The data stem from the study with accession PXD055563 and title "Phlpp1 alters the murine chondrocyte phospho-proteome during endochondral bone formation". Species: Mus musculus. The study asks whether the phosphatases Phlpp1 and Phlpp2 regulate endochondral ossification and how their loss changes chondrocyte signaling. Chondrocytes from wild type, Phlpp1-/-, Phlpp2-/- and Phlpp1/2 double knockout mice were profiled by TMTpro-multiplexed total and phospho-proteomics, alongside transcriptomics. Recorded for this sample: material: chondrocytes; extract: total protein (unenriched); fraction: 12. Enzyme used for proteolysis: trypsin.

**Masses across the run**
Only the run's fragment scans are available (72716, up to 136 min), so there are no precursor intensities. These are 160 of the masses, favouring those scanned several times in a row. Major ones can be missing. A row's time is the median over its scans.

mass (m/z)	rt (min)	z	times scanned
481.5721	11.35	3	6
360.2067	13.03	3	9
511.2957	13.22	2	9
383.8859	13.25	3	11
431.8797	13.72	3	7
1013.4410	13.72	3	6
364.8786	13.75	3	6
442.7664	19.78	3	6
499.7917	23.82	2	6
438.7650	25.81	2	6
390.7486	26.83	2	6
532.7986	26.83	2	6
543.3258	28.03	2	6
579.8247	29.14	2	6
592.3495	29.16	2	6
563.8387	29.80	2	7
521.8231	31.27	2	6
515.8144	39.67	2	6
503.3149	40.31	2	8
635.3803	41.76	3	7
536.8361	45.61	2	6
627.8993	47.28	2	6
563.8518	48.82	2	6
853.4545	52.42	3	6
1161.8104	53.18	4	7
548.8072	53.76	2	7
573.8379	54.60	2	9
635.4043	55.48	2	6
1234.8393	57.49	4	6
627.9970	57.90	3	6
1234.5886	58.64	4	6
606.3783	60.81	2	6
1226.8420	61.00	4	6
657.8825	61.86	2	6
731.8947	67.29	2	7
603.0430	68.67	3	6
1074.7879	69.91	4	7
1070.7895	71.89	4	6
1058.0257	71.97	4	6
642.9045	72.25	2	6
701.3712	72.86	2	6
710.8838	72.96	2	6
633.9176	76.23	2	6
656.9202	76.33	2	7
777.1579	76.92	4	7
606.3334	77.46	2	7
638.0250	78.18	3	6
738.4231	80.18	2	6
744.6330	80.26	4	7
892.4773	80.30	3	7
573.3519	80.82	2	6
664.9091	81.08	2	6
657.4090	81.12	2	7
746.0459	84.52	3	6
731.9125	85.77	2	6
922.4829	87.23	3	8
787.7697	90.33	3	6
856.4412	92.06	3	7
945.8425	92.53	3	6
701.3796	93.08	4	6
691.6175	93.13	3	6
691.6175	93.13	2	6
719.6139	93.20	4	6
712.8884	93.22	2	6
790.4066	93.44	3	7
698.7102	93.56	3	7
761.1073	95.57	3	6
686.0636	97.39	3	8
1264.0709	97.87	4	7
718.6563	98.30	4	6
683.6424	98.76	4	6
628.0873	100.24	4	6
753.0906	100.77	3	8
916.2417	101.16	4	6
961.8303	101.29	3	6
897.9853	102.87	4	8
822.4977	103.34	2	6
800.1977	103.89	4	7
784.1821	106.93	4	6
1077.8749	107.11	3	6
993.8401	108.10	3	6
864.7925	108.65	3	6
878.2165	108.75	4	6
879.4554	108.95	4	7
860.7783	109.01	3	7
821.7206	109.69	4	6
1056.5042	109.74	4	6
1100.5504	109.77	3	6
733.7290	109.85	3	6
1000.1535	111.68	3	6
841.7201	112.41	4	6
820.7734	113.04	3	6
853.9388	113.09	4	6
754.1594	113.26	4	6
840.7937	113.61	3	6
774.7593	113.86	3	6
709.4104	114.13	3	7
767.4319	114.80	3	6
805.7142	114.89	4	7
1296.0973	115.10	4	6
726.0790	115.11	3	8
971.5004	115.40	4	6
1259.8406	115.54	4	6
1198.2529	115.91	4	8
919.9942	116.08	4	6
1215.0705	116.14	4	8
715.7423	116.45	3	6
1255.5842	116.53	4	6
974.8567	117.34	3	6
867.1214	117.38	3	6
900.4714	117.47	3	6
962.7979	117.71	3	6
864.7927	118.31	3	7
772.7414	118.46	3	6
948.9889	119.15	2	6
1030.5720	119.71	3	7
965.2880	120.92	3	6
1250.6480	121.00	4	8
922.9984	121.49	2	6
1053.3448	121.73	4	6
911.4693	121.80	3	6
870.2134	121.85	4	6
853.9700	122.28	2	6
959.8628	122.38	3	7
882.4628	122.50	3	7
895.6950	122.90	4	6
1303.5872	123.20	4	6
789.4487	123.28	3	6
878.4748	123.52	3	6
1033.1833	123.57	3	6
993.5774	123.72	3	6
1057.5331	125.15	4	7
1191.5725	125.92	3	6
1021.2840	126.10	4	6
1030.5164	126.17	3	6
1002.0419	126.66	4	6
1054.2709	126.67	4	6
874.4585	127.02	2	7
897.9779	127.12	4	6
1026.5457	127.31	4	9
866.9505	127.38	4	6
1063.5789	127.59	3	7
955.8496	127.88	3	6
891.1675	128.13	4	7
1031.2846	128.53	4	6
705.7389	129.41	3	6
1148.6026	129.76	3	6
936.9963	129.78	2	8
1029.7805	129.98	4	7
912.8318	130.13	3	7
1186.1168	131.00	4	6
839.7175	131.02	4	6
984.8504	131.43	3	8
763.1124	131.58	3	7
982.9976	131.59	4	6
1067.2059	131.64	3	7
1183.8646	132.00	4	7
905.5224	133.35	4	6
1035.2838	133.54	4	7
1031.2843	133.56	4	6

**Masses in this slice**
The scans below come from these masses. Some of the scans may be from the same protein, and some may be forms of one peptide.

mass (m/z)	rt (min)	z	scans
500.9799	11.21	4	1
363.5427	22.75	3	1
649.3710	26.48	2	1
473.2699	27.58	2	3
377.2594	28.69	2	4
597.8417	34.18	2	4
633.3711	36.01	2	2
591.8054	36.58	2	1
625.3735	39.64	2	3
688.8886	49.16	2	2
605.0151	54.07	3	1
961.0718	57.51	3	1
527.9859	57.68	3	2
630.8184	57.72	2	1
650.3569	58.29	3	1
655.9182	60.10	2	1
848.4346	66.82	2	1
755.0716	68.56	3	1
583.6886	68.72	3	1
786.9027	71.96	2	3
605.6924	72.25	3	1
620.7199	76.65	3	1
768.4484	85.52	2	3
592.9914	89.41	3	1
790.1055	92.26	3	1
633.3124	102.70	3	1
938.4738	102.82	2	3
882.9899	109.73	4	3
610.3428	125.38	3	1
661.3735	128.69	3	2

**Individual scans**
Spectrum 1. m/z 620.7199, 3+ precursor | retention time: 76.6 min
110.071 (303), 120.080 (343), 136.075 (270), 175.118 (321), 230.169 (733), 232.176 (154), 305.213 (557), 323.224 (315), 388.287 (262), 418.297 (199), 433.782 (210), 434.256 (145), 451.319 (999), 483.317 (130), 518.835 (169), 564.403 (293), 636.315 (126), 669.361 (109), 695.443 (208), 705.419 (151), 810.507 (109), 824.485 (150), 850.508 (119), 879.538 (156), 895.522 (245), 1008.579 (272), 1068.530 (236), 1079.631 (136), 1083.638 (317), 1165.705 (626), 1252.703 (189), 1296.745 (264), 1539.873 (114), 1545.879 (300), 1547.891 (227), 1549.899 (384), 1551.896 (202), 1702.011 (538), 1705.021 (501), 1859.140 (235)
Fragment matches:
- 451.319: y1
- 1165.705: b5
- 305.213: cleaved tag
- 564.403: y2
- 1296.745: b6
- 895.522: y5
- 433.782: b2(2+)
- 695.443: y3
- 518.835: b4(2+)
- 705.419: b7(2+)
- 824.485: y4
- 483.317: b3(2+)
Ranking:
1. (+304.21)-K(+304.21)EVAEMLK(+304.21) (prob. 99%)
From: RNA exonuclease 4 (Rexo4, Q6PAQ4)

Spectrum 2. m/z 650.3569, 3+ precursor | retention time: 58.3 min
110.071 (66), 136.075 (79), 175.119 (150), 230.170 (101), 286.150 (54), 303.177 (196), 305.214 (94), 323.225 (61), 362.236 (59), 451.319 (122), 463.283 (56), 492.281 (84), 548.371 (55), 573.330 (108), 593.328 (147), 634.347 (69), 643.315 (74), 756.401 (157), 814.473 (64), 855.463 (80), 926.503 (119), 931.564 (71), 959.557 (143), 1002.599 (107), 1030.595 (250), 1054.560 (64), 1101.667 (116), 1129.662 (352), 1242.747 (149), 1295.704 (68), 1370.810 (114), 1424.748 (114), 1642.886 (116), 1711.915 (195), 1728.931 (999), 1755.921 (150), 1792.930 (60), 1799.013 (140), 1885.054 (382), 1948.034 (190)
Fragment matches:
- 1129.662: b7
- 1030.595: b6
- 303.177: y2
- 756.401: y6-64
- 175.119: y1
- 1242.747: b8
- 959.557: b5
- 926.503: y8-64
- 1101.667: a7
- 1424.748: y12-64
- 1370.810: b9
- 573.330: b2-17
- 1002.599: a6
- 305.214: cleaved tag
- 855.463: y7-64
- 643.315: y5-64
- 931.564: a5
- 1295.704: y11-64
- 814.473: b4-17
- 1054.560: y9-64
- 286.150: y2-17
Ranking:
1. (+304.21)-RELQQAVLQM(+15.99)EQR (prob. 99%)
From: Nucleobindin-1 (Nucb1, Q02819)

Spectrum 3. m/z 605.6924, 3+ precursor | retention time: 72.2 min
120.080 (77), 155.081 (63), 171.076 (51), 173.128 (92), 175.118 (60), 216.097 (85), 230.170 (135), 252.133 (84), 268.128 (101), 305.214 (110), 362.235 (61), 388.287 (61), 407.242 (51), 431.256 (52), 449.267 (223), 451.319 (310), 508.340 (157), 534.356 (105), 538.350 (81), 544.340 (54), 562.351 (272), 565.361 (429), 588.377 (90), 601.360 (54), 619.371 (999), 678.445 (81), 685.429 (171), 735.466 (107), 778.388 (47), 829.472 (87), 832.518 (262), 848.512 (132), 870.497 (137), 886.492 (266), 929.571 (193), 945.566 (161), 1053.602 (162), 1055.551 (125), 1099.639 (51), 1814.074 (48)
Fragment matches:
- 619.371: b4
- 565.361: y3
- 451.319: y1
- 562.351: b3
- 886.492: b7
- 832.518: y6
- 449.267: b2
- 929.571: y7
- 508.340: y2
- 305.214: cleaved tag
- 735.466: y5
- 534.356: a3
- 268.128: int GPP(+15.99)
- 829.472: b6
- 252.133: int GPP
- 678.445: y4
- 155.081: int GP
- 362.235: b1
- 601.360: b4-18
- 544.340: b3-18
- 431.256: b2-18
- 171.076: int P(+15.99)G
- 1099.639: y9
Ranking:
1. (+304.21)-GSLGPP(+15.99)GPPGLGGK(+304.21) (prob. 40%)
2. (+304.21)-GSLGPPGPP(+15.99)GLGGK(+304.21) (prob. 30%)
3. something else (prob. 30%)
These differ only in where the modification sits.
From: Collagen, type IX, alpha 3 (Col9a3, A2ACT7), if the peptide is right

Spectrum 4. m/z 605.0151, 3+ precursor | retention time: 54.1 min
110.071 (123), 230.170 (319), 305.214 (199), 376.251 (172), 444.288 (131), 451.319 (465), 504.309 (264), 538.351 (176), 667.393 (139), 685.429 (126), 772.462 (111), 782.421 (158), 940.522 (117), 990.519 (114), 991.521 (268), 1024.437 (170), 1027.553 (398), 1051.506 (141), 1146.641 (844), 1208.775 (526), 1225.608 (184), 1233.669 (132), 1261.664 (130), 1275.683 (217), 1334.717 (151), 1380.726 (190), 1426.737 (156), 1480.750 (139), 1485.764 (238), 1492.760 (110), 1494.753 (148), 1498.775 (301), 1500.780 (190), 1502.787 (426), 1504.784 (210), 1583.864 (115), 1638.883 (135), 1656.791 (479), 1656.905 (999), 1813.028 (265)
Fragment matches:
- 1146.641: b7
- 451.319: y1
- 1813.028: p
- 1275.683: b8
- 305.214: cleaved tag
- 538.351: y2
- 782.421: y4
- 1334.717: y9-18
- 667.393: y3
- 685.429: b3-17
- 772.462: b4-17
Ranking:
1. (+304.21)-RIQSLEDESK(+304.21) (prob. 90%)
From: Melanoma inhibitory activity protein 2 (Mia2, Q91ZV0)

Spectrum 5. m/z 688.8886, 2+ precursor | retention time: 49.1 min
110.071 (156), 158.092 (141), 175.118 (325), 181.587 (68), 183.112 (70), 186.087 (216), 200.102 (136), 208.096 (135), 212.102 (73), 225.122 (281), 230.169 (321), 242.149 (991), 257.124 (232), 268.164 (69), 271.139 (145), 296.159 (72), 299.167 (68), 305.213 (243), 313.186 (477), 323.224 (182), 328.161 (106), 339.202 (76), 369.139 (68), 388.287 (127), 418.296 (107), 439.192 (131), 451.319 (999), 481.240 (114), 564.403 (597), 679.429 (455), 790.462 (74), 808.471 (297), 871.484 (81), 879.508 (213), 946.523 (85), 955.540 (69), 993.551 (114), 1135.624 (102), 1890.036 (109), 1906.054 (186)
Fragment matches:
- 451.319: y1
- 242.149: b2
- 564.403: y2
- 313.186: b3
- 679.429: y3
- 808.471: y4
- 225.122: b2-17
- 305.213: cleaved tag
- 257.124: int AAN
- 186.087: int AN
- 879.508: y5
- 271.139: int QAA
- 158.092: int AN-28
- 200.102: int QA
- 993.551: y6
- 481.240: b5-17
- 328.161: int AANA
- 1135.624: y8
- 790.462: y4-18
- 296.159: b3-17
Ranking:
1. LQAANAEDIK(+304.21) (prob. 99%)
From: Nucleobindin-1 (Nucb1, Q02819)

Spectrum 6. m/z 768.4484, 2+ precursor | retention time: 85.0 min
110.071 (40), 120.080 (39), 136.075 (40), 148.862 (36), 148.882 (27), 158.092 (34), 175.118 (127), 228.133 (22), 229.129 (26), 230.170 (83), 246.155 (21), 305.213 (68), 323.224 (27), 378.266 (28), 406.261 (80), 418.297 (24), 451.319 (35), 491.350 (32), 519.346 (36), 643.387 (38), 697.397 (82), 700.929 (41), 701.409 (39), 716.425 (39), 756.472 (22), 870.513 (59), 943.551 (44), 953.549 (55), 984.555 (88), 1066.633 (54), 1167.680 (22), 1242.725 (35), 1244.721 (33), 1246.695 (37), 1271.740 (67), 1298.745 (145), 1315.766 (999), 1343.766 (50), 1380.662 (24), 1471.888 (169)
Fragment matches:
- 175.118: y1
- 406.261: b1
- 305.213: cleaved tag
- 870.513: y9
- 953.549: y10-64
- 1066.633: y11-64
- 1343.766: b11-18
- 943.551: b7-64
- 716.425: b4-64
- 643.387: y7
- 519.346: b2
- 158.092: y1-17
- 491.350: a2
- 378.266: a1
- 229.129: y2-17
- 756.472: y8
- 246.155: y2
Ranking:
1. (+304.21)-TLM(+15.99)NLGGLAVAR (prob. 99%)
From: Transgelin-2 (Tagln2, Q9WVA4)

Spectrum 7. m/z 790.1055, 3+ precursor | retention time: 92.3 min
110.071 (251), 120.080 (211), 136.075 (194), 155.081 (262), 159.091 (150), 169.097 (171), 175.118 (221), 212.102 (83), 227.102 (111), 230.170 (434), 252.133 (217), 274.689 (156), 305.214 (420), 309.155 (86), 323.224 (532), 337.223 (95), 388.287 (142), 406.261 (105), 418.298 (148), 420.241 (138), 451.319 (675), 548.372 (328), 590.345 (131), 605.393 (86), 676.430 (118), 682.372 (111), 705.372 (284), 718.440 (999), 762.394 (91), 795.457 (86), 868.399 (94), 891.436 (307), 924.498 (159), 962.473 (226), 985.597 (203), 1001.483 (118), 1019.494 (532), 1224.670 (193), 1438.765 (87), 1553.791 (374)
Fragment matches:
- 718.440: y4
- 451.319: y1
- 1019.494: b8
- 305.214: cleaved tag
- 548.372: y2
- 891.436: b6
- 705.372: b4
- 155.081: int GP
- 962.473: b7
- 252.133: int GPP
- 985.597: y7
- 274.689: y2(2+)
- 420.241: b1
- 590.345: b3
- 1001.483: b8-18
- 762.394: b5
- 605.393: y3
- 309.155: int GPPG
Ranking:
1. (+304.21)-DGIDGEAGPPGLPGLP(+15.99)GPK(+304.21) (prob. 75%)
2. something else (prob. 25%)
From: Collagen, type IX, alpha 3 (Col9a3, A2ACT7), if the peptide is right

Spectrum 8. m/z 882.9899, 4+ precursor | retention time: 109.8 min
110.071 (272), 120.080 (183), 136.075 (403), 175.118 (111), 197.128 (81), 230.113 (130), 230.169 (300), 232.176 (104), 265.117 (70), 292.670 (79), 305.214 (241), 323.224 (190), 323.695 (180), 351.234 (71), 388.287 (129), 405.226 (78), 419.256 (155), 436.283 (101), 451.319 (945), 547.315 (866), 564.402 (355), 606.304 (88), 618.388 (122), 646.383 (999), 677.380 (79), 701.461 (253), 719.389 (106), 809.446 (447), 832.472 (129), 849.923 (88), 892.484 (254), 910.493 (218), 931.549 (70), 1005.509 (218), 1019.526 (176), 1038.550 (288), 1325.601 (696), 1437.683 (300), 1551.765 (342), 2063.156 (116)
Fragment matches:
- 646.383: b3
- 451.319: y1
- 547.315: b2
- 809.446: b4
- 136.075: Y immonium
- 564.402: y2
- 1038.550: b6
- 110.071: H immonium
- 892.484: b5-18
- 701.461: y3
- 305.214: cleaved tag
- 910.493: b5
- 419.256: b1
- 230.113: int TQ
- 618.388: a3
- 2063.156: y12
- 677.380: int K(+304.21)ED
- 351.234: y3(2+)
- 931.549: y5
- 265.117: int YT
Ranking:
1. (+304.21)-NQVYTQLSEVDQVK(+304.21)EDLTEHIK(+304.21) (prob. 99%)
From: Melanoma inhibitory activity protein 2 (Mia2, Q91ZV0)

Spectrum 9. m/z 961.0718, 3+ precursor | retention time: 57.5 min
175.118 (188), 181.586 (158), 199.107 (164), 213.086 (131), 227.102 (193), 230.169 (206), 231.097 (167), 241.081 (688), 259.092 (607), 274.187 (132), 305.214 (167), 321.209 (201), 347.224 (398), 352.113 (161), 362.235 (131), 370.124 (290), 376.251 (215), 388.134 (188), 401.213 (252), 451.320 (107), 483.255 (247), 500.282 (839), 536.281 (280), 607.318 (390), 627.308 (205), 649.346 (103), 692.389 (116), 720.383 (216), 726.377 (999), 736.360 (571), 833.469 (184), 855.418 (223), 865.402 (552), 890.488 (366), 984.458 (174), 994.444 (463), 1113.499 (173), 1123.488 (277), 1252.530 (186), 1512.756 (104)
Fragment matches:
- 726.377: y6
- 500.282: y4
- 241.081: int EE-18
- 259.092: int EE
- 736.360: b4
- 865.402: b5
- 994.444: b6
- 607.318: b3
- 370.124: int EEE-18
- 536.281: b2
- 1123.488: b7
- 483.255: y4-17
- 855.418: y7
- 376.251: b1
- 227.102: int EP
- 388.134: int EEE
- 1252.530: b8
- 984.458: y8
- 1113.499: y9
- 305.214: cleaved tag
- 231.097: int EE-28
- 199.107: int EP-28
- 274.187: y2
Ranking:
1. (+304.21)-AC(+57.02)AEEEEEEEEEEEEPEPERV (prob. 99%)
From: Methyl-CpG-binding domain protein 3 (Mbd3, Q9Z2D8)

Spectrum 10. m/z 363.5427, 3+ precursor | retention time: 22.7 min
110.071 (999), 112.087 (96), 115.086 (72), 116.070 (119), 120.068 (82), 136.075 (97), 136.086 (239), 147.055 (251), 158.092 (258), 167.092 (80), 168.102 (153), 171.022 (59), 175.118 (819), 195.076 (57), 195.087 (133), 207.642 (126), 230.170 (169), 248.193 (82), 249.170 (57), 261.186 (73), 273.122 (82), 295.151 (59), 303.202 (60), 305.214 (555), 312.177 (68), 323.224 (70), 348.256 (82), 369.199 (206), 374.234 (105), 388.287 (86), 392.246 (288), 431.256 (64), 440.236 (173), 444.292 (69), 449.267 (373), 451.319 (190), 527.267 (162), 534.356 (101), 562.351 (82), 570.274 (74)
Fragment matches:
- 110.071: H immonium
- 175.118: y1
- 305.214: cleaved tag
- 449.267: b2
- 392.246: b1
- 158.092: y1-17
- 369.199: y3
- 440.236: y4
- 527.267: y5
- 195.087: int GH
- 534.356: a3
- 112.087: R-17 immonium
- 562.351: b3
- 167.092: int GH-28
- 312.177: y2
- 431.256: b2-18
- 295.151: y2-17
Ranking:
1. (+304.21)-SGLSAGHR (prob. 99%)
From: Methyl-CpG-binding domain protein 3 (Mbd3, Q9Z2D8)

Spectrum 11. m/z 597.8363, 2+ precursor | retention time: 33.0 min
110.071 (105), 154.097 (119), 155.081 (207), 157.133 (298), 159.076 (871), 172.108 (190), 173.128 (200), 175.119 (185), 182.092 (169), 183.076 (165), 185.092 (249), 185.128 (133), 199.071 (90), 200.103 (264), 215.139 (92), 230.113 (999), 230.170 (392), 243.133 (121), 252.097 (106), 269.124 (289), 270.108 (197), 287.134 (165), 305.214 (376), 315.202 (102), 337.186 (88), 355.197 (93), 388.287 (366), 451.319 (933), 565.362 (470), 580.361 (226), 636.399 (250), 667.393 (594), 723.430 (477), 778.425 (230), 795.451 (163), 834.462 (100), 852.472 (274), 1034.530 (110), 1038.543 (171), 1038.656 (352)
Fragment matches:
- 451.319: y1
- 667.393: y3
- 305.214: cleaved tag
- 269.124: b3-18
- 200.103: b2
- 778.425: y4-17
- 580.361: y2
- 270.108: b3-17
- 172.108: a2
- 182.092: b2-18
- 287.134: b3
- 183.076: b2-17
- 795.451: y4
Ranking:
1. QASLQSEK(+304.21) (prob. 99%)
From: Melanoma inhibitory activity protein 2 (Mia2, Q91ZV0)

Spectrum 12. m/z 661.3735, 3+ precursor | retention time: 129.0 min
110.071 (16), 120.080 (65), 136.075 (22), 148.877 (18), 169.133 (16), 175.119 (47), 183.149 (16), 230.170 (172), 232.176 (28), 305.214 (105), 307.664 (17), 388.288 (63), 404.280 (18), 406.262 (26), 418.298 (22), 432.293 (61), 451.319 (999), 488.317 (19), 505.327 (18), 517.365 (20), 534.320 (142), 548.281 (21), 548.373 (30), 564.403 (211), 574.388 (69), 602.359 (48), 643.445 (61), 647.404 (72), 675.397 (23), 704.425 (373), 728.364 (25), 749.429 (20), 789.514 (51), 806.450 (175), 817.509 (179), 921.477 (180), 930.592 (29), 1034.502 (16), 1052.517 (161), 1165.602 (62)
Fragment matches:
- 704.425: b4
- 921.477: y8
- 817.509: b5
- 806.450: y7
- 1052.517: y9
- 534.320: b2
- 305.214: cleaved tag
- 647.404: b3
- 120.080: F immonium
- 1165.602: y10
- 789.514: a5
- 602.359: y5
- 175.119: y1
- 930.592: b6
- 406.262: b1
- 749.429: y6
- 488.317: y4
- 1034.502: y9-18
Ranking:
1. (+304.21)-TQLGLLMDGFNSLLR (prob. 99%)
From: Phosphatidylinositol-3-phosphatase SAC1 (Sacm1l, Q9EP69)

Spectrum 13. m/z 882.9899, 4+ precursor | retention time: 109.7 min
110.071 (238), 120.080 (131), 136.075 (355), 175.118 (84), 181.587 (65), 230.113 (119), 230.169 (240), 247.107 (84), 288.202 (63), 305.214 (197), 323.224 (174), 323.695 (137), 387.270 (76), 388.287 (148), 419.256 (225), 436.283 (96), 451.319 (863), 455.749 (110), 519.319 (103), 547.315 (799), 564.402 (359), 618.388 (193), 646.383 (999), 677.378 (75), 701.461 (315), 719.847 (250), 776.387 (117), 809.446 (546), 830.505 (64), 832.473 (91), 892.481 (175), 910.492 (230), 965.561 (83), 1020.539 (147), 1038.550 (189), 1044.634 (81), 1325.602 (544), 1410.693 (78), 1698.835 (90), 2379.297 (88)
Same precursor as scan 8 and at about the same time. Recurring here: that scan's b2, b3, b4, b5, b6, y1, y2 and y3.
Fragment matches:
- 646.383: b3
- 451.319: y1
- 547.315: b2
- 809.446: b4
- 564.402: y2
- 136.075: Y immonium
- 701.461: y3
- 110.071: H immonium
- 910.492: b5
- 419.256: b1
- 305.214: cleaved tag
- 618.388: a3
- 1038.550: b6
- 892.481: b5-18
- 1020.539: b6-18
- 230.113: int TQ
- 519.319: a2
- 965.561: y11-18(2+)
- 1044.634: y6
- 677.378: int K(+304.21)ED
- 830.505: y4
Ranking:
1. (+304.21)-NQVYTQLSEVDQVK(+304.21)EDLTEHIK(+304.21) (prob. 99%)
From: Melanoma inhibitory activity protein 2 (Mia2, Q91ZV0)

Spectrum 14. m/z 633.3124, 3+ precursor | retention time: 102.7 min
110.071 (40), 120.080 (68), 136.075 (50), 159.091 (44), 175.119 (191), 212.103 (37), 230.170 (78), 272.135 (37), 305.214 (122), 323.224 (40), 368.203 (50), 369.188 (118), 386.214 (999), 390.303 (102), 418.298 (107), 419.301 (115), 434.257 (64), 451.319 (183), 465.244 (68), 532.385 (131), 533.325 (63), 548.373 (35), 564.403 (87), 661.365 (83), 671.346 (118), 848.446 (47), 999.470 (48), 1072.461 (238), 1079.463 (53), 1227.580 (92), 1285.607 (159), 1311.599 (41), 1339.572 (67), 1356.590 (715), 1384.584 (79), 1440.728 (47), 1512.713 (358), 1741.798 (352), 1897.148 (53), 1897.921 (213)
Fragment matches:
- 386.214: y3
- 1512.713: b10
- 1897.921: p
- 175.119: y1
- 305.214: cleaved tag
- 671.346: y6
- 369.188: y3-17
- 1227.580: b7
- 434.257: b1
- 533.325: b2
- 368.203: y3-18
- 999.470: b5
- 848.446: b4
- 159.091: W immonium
- 272.135: y2-17
Ranking:
1. (+304.21)-EVWEELDGLDPNR with a sodium ion in place of a proton (+21.982 Da); the site is not settled (prob. 90%)
From: Nucleobindin-1 (Nucb1, Q02819)

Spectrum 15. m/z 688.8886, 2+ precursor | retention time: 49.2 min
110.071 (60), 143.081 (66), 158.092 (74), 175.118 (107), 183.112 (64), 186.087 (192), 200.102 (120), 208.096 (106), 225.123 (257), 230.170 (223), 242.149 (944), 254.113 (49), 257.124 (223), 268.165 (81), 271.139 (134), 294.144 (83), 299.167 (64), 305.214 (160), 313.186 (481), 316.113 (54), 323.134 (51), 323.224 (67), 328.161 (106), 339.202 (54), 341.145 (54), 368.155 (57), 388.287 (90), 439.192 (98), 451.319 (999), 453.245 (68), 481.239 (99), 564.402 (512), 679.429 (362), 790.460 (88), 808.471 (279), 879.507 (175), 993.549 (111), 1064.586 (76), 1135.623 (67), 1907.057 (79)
Same precursor as scan 5 and at about the same time. Recurring here: that scan's b3, y1, y2, y3, y4, y5, y6 and y8.
Fragment matches:
- 451.319: y1
- 242.149: b2
- 564.402: y2
- 313.186: b3
- 679.429: y3
- 808.471: y4
- 225.123: b2-17
- 257.124: int AAN
- 186.087: int AN
- 879.507: y5
- 305.214: cleaved tag
- 271.139: int QAA
- 200.102: int QA
- 993.549: y6
- 328.161: int AANA
- 481.239: b5-17
- 790.460: y4-18
- 1064.586: y7
- 158.092: int AN-28
- 1135.623: y8
- 143.081: int AA
- 316.113: int AED
Ranking:
1. LQAANAEDIK(+304.21) (prob. 99%)
From: Nucleobindin-1 (Nucb1, Q02819)

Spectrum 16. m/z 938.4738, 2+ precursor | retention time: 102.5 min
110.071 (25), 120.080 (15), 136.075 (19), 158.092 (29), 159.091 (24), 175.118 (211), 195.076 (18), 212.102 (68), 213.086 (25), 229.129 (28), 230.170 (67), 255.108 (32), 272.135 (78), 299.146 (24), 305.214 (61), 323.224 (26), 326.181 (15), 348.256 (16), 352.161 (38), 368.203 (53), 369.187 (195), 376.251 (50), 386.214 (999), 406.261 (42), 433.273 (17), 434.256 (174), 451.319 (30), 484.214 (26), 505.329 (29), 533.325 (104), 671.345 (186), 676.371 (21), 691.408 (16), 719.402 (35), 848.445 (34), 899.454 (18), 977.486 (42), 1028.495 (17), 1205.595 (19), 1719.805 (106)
Relative to scan 14, the neutral mass is about 21.98 Da lighter. Recurring here: that scan's b1, b2, b4, y1, y3 and y6. Shifted by that mass: that scan's b5 to 977.486, b7 to 1205.595.
Fragment matches:
- 386.214: y3
- 175.118: y1
- 369.187: y3-17
- 671.345: y6
- 434.256: b1
- 533.325: b2
- 272.135: y2-17
- 212.102: int PN
- 305.214: cleaved tag
- 368.203: y3-18
- 977.486: b5
- 406.261: a1
- 719.402: b3
- 848.445: b4
- 158.092: y1-17
- 505.329: a2
- 484.214: y4-17
- 213.086: int DP
- 159.091: W immonium
- 1205.595: b7
- 899.454: y8
- 1028.495: y9
- 691.408: a3
Ranking:
1. (+304.21)-EVWEELDGLDPNR (prob. 99%)
From: Nucleobindin-1 (Nucb1, Q02819)

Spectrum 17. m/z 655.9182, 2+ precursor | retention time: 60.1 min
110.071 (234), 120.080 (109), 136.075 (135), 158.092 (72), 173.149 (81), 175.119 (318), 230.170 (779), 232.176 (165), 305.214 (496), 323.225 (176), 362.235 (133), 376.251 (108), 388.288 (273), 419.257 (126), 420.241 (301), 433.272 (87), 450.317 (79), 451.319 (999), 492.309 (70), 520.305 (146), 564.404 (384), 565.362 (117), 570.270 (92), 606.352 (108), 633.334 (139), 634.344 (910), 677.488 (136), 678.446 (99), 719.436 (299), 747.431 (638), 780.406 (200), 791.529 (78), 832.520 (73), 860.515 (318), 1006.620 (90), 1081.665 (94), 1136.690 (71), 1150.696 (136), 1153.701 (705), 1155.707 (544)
Fragment matches:
- 451.319: y1
- 634.344: b4
- 747.431: b5
- 305.214: cleaved tag
- 564.404: y2
- 860.515: b6
- 719.436: a5
- 520.305: b3
- 677.488: y3
- 362.235: b1
- 419.257: b2
- 606.352: a4
- 791.529: y4
- 832.520: a6
- 492.309: a3
Ranking:
1. (+304.21)-GGTNIIK(+304.21) (prob. 99%)
From: Casein kinase II subunit alpha' (Csnk2a2, O54833)

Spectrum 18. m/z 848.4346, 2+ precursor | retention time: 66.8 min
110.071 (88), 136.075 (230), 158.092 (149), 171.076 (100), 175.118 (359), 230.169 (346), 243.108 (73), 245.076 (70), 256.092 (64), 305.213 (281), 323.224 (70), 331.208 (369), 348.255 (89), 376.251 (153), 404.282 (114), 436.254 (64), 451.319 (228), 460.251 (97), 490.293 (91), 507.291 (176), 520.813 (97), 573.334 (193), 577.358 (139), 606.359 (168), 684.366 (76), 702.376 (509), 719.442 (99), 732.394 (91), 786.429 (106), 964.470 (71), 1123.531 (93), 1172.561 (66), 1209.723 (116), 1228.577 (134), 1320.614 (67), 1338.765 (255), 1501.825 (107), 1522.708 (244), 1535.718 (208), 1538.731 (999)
Fragment matches:
- 702.376: y6
- 331.208: y3
- 175.118: y1
- 305.213: cleaved tag
- 573.334: y5
- 376.251: b1
- 158.092: y1-17
- 460.251: y4
- 1123.531: b7
- 490.293: b2
- 732.394: b4
- 348.255: a1
- 684.366: y6-18
- 964.470: y8
- 1320.614: y11
Ranking:
1. (+304.21)-ANQNFDEIEGVR (prob. 99%)
From: Kinase D-interacting substrate of 220 kDa (Kidins220, E9Q9B7)

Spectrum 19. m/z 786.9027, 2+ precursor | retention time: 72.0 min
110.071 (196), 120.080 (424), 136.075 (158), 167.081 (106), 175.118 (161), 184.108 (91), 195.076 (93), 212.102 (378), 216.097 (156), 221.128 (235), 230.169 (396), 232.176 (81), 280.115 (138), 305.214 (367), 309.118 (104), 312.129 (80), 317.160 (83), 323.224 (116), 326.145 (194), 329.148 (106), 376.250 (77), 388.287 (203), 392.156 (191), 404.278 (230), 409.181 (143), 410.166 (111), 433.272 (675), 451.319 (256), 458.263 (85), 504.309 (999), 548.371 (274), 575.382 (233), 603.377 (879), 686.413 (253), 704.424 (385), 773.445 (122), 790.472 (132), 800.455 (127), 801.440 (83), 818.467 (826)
Fragment matches: no assignments
Ranking: no peptide assigned

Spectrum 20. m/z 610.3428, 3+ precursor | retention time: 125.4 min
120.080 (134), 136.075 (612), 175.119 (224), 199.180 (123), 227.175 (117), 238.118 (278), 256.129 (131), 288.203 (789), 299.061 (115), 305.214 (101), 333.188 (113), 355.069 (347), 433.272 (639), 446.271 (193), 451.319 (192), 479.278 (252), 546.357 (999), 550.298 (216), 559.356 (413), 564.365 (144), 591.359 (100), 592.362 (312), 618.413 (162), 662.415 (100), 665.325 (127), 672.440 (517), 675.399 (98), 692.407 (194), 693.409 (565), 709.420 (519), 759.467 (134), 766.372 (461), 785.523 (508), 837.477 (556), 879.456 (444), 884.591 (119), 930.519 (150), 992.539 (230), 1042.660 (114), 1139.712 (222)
Fragment matches:
- 546.357: b2
- 288.203: y2
- 433.272: b1
- 136.075: Y immonium
- 837.477: b4
- 709.420: b3
- 766.372: y6
- 879.456: y7
- 992.539: y8
- 175.119: y1
- 550.298: y4
- 120.080: F immonium
- 665.325: y5
- 199.180: int IL-28
- 227.175: int IL
- 305.214: cleaved tag
Ranking:
1. (+304.21)-QLYQILTDFDIR (prob. 99%)
From: Casein kinase II subunit alpha' (Csnk2a2, O54833)

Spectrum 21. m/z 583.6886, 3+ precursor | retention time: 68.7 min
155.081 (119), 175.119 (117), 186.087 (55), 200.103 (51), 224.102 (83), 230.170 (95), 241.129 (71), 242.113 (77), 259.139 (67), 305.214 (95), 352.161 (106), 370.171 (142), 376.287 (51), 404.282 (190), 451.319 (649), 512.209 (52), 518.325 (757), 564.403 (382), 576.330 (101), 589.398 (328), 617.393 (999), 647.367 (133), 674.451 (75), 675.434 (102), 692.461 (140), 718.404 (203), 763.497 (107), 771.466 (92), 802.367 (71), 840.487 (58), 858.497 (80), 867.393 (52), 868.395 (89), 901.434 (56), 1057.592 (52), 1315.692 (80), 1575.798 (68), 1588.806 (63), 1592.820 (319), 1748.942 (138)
Fragment matches:
- 617.393: b3
- 518.325: b2
- 451.319: y1
- 564.403: y2
- 589.398: a3
- 404.282: b1
- 370.171: int PGSQ
- 692.461: y3
- 155.081: int PG
- 763.497: y4
- 675.434: y3-17
- 305.214: cleaved tag
- 771.466: b5
- 224.102: int PGS-18
- 858.497: b6
- 242.113: int PGS
- 674.451: y3-18
- 840.487: b6-18
- 1057.592: b8
- 200.103: int QA
- 376.287: a1
Ranking:
1. (+304.21)-VNVPGSQAQLK(+304.21) (prob. 99%)
From: Nucleobindin-1 (Nucb1, Q02819)
Likely co-fragmented peptide: (+304.21)-EAAAALVEEETRR, 3+, precursor 583.65. Ions: y1 175.119, b3 576.330, b4 647.367, b5 718.404, y12 1315.692

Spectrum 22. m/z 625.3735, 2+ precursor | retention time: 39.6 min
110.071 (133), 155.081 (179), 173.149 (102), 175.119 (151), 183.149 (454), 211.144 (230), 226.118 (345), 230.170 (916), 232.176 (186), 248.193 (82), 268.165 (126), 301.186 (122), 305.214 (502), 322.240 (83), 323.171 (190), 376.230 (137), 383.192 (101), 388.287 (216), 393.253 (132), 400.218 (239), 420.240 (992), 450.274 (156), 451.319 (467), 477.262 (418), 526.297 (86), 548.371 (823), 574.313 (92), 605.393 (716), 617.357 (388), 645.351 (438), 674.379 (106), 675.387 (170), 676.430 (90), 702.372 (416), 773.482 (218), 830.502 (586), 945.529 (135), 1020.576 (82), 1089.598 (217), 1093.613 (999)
Fragment matches:
- 420.240: b1
- 548.371: y2
- 605.393: y3
- 830.502: y6
- 305.214: cleaved tag
- 451.319: y1
- 645.351: b4
- 477.262: b2
- 702.372: b5
- 617.357: a4
- 226.118: int GPA
- 773.482: y5
- 323.171: int PAGP
- 155.081: int GP
- 674.379: a5
- 574.313: b3
- 676.430: y4
Ranking:
1. (+304.21)-DGPAGPK(+304.21) (prob. 99%)
From: Collagen, type IX, alpha 3 (Col9a3, A2ACT7)

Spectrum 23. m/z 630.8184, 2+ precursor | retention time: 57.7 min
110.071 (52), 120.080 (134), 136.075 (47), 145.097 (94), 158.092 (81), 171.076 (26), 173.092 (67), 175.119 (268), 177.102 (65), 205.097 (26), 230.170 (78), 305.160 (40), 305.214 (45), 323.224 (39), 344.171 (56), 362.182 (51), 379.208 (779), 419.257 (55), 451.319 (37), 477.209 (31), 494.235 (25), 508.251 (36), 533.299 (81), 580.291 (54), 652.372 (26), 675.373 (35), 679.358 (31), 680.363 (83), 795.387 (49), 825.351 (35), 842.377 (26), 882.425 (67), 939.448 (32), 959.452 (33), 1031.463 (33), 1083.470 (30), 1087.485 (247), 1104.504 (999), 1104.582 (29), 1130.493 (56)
Fragment matches:
- 379.208: y3
- 175.119: y1
- 120.080: F immonium
- 680.363: b3
- 533.299: b2
- 158.092: y1-17
- 882.425: b5
- 177.102: int GF-28
- 419.257: b1
- 362.182: y3-17
- 305.214: cleaved tag
- 305.160: y2-17
- 825.351: y7-17
- 939.448: b6
- 477.209: y4-17
- 205.097: int GF
- 842.377: y7
- 652.372: a3
- 494.235: y4
Ranking:
1. (+304.21)-NNFSDGFR (prob. 99%)
From: Phosphatidylinositol-3-phosphatase SAC1 (Sacm1l, Q9EP69)

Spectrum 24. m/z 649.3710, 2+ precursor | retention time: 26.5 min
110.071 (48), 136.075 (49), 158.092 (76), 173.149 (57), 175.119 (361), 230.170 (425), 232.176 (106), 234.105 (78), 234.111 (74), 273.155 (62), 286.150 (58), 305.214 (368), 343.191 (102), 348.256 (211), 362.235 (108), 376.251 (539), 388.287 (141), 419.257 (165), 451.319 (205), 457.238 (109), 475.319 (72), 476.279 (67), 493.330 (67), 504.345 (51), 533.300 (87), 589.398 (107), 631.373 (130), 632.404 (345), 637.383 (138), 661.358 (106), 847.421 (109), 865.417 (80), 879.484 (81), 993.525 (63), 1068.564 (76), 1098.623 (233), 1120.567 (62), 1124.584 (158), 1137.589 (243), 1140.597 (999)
Fragment matches:
- 305.214: cleaved tag
- 451.319: y1
- 419.257: b1
- 637.383: y3
- 847.421: b6
- 661.358: b4
- 533.300: b3
- 879.484: y6
- 476.279: b2
Ranking:
1. (+304.21)-NGGQGEK(+304.21) (prob. 90%)
From: Collagen, type IX, alpha 3 (Col9a3, A2ACT7)

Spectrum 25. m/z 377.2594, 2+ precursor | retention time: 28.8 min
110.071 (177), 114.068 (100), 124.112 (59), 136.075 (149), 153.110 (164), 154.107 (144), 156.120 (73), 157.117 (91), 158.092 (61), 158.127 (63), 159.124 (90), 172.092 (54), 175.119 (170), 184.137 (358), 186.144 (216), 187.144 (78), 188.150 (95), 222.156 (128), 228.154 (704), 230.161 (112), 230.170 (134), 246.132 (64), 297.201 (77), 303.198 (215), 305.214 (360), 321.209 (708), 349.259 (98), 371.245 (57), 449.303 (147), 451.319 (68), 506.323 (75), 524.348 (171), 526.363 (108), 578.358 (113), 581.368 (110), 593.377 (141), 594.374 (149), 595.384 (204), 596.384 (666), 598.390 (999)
Fragment matches: no assignments
Ranking: no reliable match

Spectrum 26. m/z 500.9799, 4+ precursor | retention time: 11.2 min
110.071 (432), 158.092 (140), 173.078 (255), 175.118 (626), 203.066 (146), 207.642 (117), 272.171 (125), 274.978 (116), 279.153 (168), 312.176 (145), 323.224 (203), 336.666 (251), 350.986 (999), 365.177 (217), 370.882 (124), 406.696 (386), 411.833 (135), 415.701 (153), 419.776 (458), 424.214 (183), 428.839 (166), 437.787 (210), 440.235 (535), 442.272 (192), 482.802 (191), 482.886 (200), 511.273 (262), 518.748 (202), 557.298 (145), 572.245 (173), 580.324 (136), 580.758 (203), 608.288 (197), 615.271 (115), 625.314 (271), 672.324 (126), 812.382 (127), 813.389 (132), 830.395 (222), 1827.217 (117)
Fragment matches:
- 175.118: y1
- 440.235: y4
- 110.071: H immonium
- 406.696: b5-18(2+)
- 625.314: y6
- 511.273: y5
- 336.666: b3(2+)
- 830.395: b5
- 365.177: b4(2+)
- 580.758: b8(2+)
- 608.288: y6-17
- 442.272: b1
- 572.245: b8-17(2+)
- 279.153: b2(2+)
- 415.701: b5(2+)
- 203.066: int SD
- 312.176: y2
- 557.298: b2
- 158.092: y1-17
- 813.389: b5-18+i
- 812.382: b5-18
- 672.324: b3
- 615.271: b9-18(2+)
Ranking:
1. (+304.21)-HDDGTQSDSENAGAHR (prob. 99%)
From: Centrosomal protein of 170 kDa (Cep170, Q6A065)

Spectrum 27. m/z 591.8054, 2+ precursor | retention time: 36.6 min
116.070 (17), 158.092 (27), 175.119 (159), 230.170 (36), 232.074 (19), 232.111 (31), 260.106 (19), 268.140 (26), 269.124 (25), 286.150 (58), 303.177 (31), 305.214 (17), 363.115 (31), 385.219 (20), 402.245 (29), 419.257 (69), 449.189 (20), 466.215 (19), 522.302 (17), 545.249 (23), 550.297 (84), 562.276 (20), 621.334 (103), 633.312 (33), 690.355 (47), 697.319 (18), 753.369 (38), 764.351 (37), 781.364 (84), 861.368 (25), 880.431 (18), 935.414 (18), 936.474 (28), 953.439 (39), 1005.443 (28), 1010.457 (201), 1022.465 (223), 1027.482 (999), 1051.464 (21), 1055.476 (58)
Fragment matches:
- 175.119: y1
- 621.334: b3
- 781.364: b4
- 550.297: b2
- 419.257: b1
- 286.150: y2-17
- 753.369: a4
- 764.351: y6
- 633.312: y5
- 363.115: int MAC(+57.02)
- 303.177: y2
- 402.245: y3
- 158.092: y1-17
- 545.249: y4-17
- 562.276: y4
- 385.219: y3-17
- 880.431: b5
- 522.302: a2
- 305.214: cleaved tag
Ranking:
1. (+304.21)-NMAC(+57.02)VQR (prob. 99%)
From: Transgelin-2 (Tagln2, Q9WVA4)

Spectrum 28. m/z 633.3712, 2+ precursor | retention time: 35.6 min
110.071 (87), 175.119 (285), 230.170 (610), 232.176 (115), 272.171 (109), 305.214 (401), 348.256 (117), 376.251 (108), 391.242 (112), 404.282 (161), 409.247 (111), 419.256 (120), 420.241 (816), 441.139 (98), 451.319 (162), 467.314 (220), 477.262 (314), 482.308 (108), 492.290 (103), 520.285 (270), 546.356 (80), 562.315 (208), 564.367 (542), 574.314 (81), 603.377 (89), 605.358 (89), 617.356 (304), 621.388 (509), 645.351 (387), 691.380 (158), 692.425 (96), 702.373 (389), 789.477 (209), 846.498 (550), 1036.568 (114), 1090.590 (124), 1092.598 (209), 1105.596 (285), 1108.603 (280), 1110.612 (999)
Relative to scan 22, the neutral mass is about 16.00 Da heavier. Recurring here: that scan's b1, b2, b3, b4, b5 and y1. Moved by the same mass: that scan's y2 to 564.367, y3 to 621.388, y4 to 692.425, y5 to 789.477, y6 to 846.498.
Fragment matches:
- 420.241: b1
- 846.498: y6
- 564.367: y2
- 621.388: y3
- 305.214: cleaved tag
- 702.373: b5
- 645.351: b4
- 477.262: b2
- 617.356: a4
- 789.477: y5
- 451.319: y1
- 692.425: y4
- 603.377: y3-18
- 574.314: b3
- 546.356: y2-18
Ranking:
1. (+304.21)-DGPAGP(+15.99)K(+304.21) (prob. 90%)
From: Collagen, type IX, alpha 3 (Col9a3, A2ACT7)

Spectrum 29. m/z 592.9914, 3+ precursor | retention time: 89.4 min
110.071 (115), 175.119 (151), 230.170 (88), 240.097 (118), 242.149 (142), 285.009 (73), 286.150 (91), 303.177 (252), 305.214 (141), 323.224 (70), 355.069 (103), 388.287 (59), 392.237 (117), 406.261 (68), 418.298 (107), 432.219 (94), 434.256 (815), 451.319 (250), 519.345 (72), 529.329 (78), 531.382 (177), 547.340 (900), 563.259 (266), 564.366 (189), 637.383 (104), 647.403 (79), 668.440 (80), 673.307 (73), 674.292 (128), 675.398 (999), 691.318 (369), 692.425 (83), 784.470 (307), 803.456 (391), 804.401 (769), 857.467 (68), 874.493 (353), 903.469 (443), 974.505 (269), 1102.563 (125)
Fragment matches:
- 675.398: b3
- 547.340: b2
- 434.256: b1
- 804.401: y6
- 903.469: y7
- 803.456: b4
- 691.318: y5
- 874.493: b5
- 974.505: y8
- 563.259: y4
- 303.177: y2
- 175.119: y1
- 242.149: int LQ
- 305.214: cleaved tag
- 674.292: y5-17
- 1102.563: y9
- 432.219: y3
- 286.150: y2-17
- 647.403: a3
- 529.329: b2-18
- 673.307: y5-18
- 519.345: a2
- 857.467: b5-17
- 406.261: a1
Ranking:
1. (+304.21)-ELQQAVLQMEQR (prob. 99%)
From: Nucleobindin-1 (Nucb1, Q02819)

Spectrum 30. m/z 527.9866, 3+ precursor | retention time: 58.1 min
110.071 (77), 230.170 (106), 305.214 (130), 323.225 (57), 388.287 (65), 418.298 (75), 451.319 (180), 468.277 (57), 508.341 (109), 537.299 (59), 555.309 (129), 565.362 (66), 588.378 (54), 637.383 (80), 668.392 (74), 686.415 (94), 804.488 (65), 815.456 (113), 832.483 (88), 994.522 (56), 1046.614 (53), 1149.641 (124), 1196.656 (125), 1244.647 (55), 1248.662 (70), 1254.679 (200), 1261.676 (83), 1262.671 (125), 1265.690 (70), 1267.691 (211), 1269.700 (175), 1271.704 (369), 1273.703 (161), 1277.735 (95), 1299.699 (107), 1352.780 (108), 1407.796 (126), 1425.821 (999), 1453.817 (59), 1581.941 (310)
Fragment matches:
- 1581.941: p
- 451.319: y1
- 305.214: cleaved tag
- 815.456: b4-17
- 508.341: y2
- 686.415: b3-17
- 832.483: b4
- 637.383: y3
- 418.298: b1
- 804.488: a4
Ranking:
1. (+304.21)-LREEIEGK(+304.21) (prob. 90%)
From: Periostin (Postn, Q62009)

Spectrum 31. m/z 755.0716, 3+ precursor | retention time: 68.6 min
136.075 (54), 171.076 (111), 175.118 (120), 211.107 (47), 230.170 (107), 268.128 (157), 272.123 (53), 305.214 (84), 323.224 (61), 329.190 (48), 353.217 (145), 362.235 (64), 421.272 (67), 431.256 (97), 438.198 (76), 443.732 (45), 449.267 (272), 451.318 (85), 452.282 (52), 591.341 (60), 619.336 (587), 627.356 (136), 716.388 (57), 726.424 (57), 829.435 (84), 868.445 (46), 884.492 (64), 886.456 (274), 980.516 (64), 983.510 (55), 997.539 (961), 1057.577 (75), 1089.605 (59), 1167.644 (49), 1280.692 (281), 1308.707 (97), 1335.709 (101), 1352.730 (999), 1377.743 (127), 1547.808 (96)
Fragment matches:
- 997.539: y10
- 619.336: b4
- 1280.692: y13
- 886.456: b7
- 449.267: b2
- 268.128: int P(+15.99)GP
- 627.356: y6
- 1377.743: y14
- 175.118: y1
- 171.076: int P(+15.99)G
- 431.256: b2-18
- 1547.808: y16
- 829.435: b6
- 305.214: cleaved tag
- 438.198: int P(+15.99)GPP(+15.99)G
- 421.272: a2
- 980.516: y10-17
- 884.492: y9
- 362.235: b1
- 591.341: a4
- 716.388: b5
- 726.424: y7
- 983.510: b8
- 272.123: int P(+15.99)GT
- 1167.644: y12
- 329.190: y3
- 211.107: int PP(+15.99)
- 868.445: b7-18
Ranking:
1. (+304.21)-GSP(+15.99)GPP(+15.99)GPP(+15.99)GIP(+15.99)GTVGLQGPR (prob. 75%)
2. something else (prob. 25%)
From: Collagen, type IX, alpha 3 (Col9a3, A2ACT7), if the peptide is right

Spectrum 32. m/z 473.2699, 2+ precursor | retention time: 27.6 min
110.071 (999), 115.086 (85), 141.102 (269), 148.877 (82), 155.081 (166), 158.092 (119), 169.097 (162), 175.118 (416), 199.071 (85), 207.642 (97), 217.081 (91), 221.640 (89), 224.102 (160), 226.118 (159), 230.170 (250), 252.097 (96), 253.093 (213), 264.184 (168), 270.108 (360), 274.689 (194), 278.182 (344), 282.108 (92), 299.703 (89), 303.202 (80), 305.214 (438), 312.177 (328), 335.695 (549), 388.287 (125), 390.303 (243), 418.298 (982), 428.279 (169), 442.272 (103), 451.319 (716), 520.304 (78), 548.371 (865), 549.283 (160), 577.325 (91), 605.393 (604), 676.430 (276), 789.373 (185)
Relative to scan 22, this peptide measures about 304.21 Da lighter. The peaks in common include scan 22's y1, y2, y3 and y4. Shifted by that mass: that scan's b3 to 270.108.
Fragment matches:
- 548.371: y2
- 451.319: y1
- 605.393: y3
- 305.214: cleaved tag
- 270.108: b3
- 676.430: y4
- 226.118: int GPA
- 252.097: b3-18
Ranking:
1. DGPAGPK(+304.21) (prob. 95%)
From: Collagen, type IX, alpha 3 (Col9a3, A2ACT7)

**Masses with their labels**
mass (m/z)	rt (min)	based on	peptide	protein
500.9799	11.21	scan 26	(+304.21)-HDDGTQSDSENAGAHR	Cep170
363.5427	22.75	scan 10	(+304.21)-SGLSAGHR	Mbd3
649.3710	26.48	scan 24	(+304.21)-NGGQGEK(+304.21)	Col9a3
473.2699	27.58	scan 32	DGPAGPK(+304.21)	Col9a3
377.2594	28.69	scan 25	unknown	-
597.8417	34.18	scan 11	QASLQSEK(+304.21)	Mia2
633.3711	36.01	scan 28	(+304.21)-DGPAGP(+15.99)K(+304.21)	Col9a3
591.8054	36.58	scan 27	(+304.21)-NMAC(+57.02)VQR	Tagln2
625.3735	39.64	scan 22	(+304.21)-DGPAGPK(+304.21)	Col9a3
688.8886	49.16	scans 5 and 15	LQAANAEDIK(+304.21)	Nucb1
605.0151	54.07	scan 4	(+304.21)-RIQSLEDESK(+304.21)	Mia2
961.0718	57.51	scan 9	(+304.21)-AC(+57.02)AEEEEEEEEEEEEPEPERV	Mbd3
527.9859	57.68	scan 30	(+304.21)-LREEIEGK(+304.21)	Postn
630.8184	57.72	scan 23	(+304.21)-NNFSDGFR	Sacm1l
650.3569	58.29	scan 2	(+304.21)-RELQQAVLQM(+15.99)EQR	Nucb1
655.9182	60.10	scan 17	(+304.21)-GGTNIIK(+304.21)	Csnk2a2
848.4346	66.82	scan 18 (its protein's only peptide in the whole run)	(+304.21)-ANQNFDEIEGVR	Kidins220 (rests on one peptide)
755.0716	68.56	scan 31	(+304.21)-GSP(+15.99)GPP(+15.99)GPP(+15.99)GIP(+15.99)GTVGLQGPR (uncertain)	Col9a3, if the peptide is right
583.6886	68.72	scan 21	(+304.21)-VNVPGSQAQLK(+304.21)	Nucb1
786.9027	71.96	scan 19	unknown	-
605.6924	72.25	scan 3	(+304.21)-GSLGPP(+15.99)GPPGLGGK(+304.21) (only a guess)	Col9a3, if the peptide is right
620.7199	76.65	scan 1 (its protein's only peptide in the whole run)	(+304.21)-K(+304.21)EVAEMLK(+304.21)	Rexo4 (rests on one peptide)
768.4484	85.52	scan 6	(+304.21)-TLM(+15.99)NLGGLAVAR	Tagln2
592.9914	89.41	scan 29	(+304.21)-ELQQAVLQMEQR	Nucb1
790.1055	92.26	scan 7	(+304.21)-DGIDGEAGPPGLPGLP(+15.99)GPK(+304.21) (uncertain)	Col9a3, if the peptide is right
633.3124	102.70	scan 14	(+304.21)-EVWEELDGLDPNR with a sodium ion in place of a proton (+21.982 Da) (unlocalised)	Nucb1
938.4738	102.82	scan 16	(+304.21)-EVWEELDGLDPNR	Nucb1
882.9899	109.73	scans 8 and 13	(+304.21)-NQVYTQLSEVDQVK(+304.21)EDLTEHIK(+304.21)	Mia2
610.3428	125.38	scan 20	(+304.21)-QLYQILTDFDIR	Csnk2a2
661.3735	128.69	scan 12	(+304.21)-TQLGLLMDGFNSLLR	Sacm1l

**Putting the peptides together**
- Scans 2, 5, 14, 15, 16, 21 and 29: 5 peptides of Nucleobindin-1 (Nucb1, Q02819). These scans cover residues 71-80, 218-241 and 386-398 of its 459 residues.
- Scans 4, 8, 11 and 13: 3 peptides of Melanoma inhibitory activity protein 2 (Mia2, Q91ZV0). These scans cover residues 769-778, 929-950 and 956-963 of its 1396 residues.
- Scans 6 and 27: 2 peptides of Transgelin-2 (Tagln2, Q9WVA4). These scans cover residues 121-139 of its 199 residues.
- Scans 9 and 10: 2 peptides of Methyl-CpG-binding domain protein 3 (Mbd3, Q9Z2D8). These scans cover residues 24-31 and 265-285 of its 285 residues.
- Scans 12 and 23: 2 peptides of Phosphatidylinositol-3-phosphatase SAC1 (Sacm1l, Q9EP69). These scans cover residues 466-480 and 484-491 of its 587 residues.
- Scans 17 and 20: 2 peptides of Casein kinase II subunit alpha' (Csnk2a2, O54833). These scans cover residues 91-97 and 124-135 of its 350 residues.
- Scans 22, 24, 28 and 32: 2 peptides of Collagen, type IX, alpha 3 (Col9a3, A2ACT7). These scans cover residues 87-93 and 320-326 of its 680 residues. Scans 3, 7 and 31 may belong here too.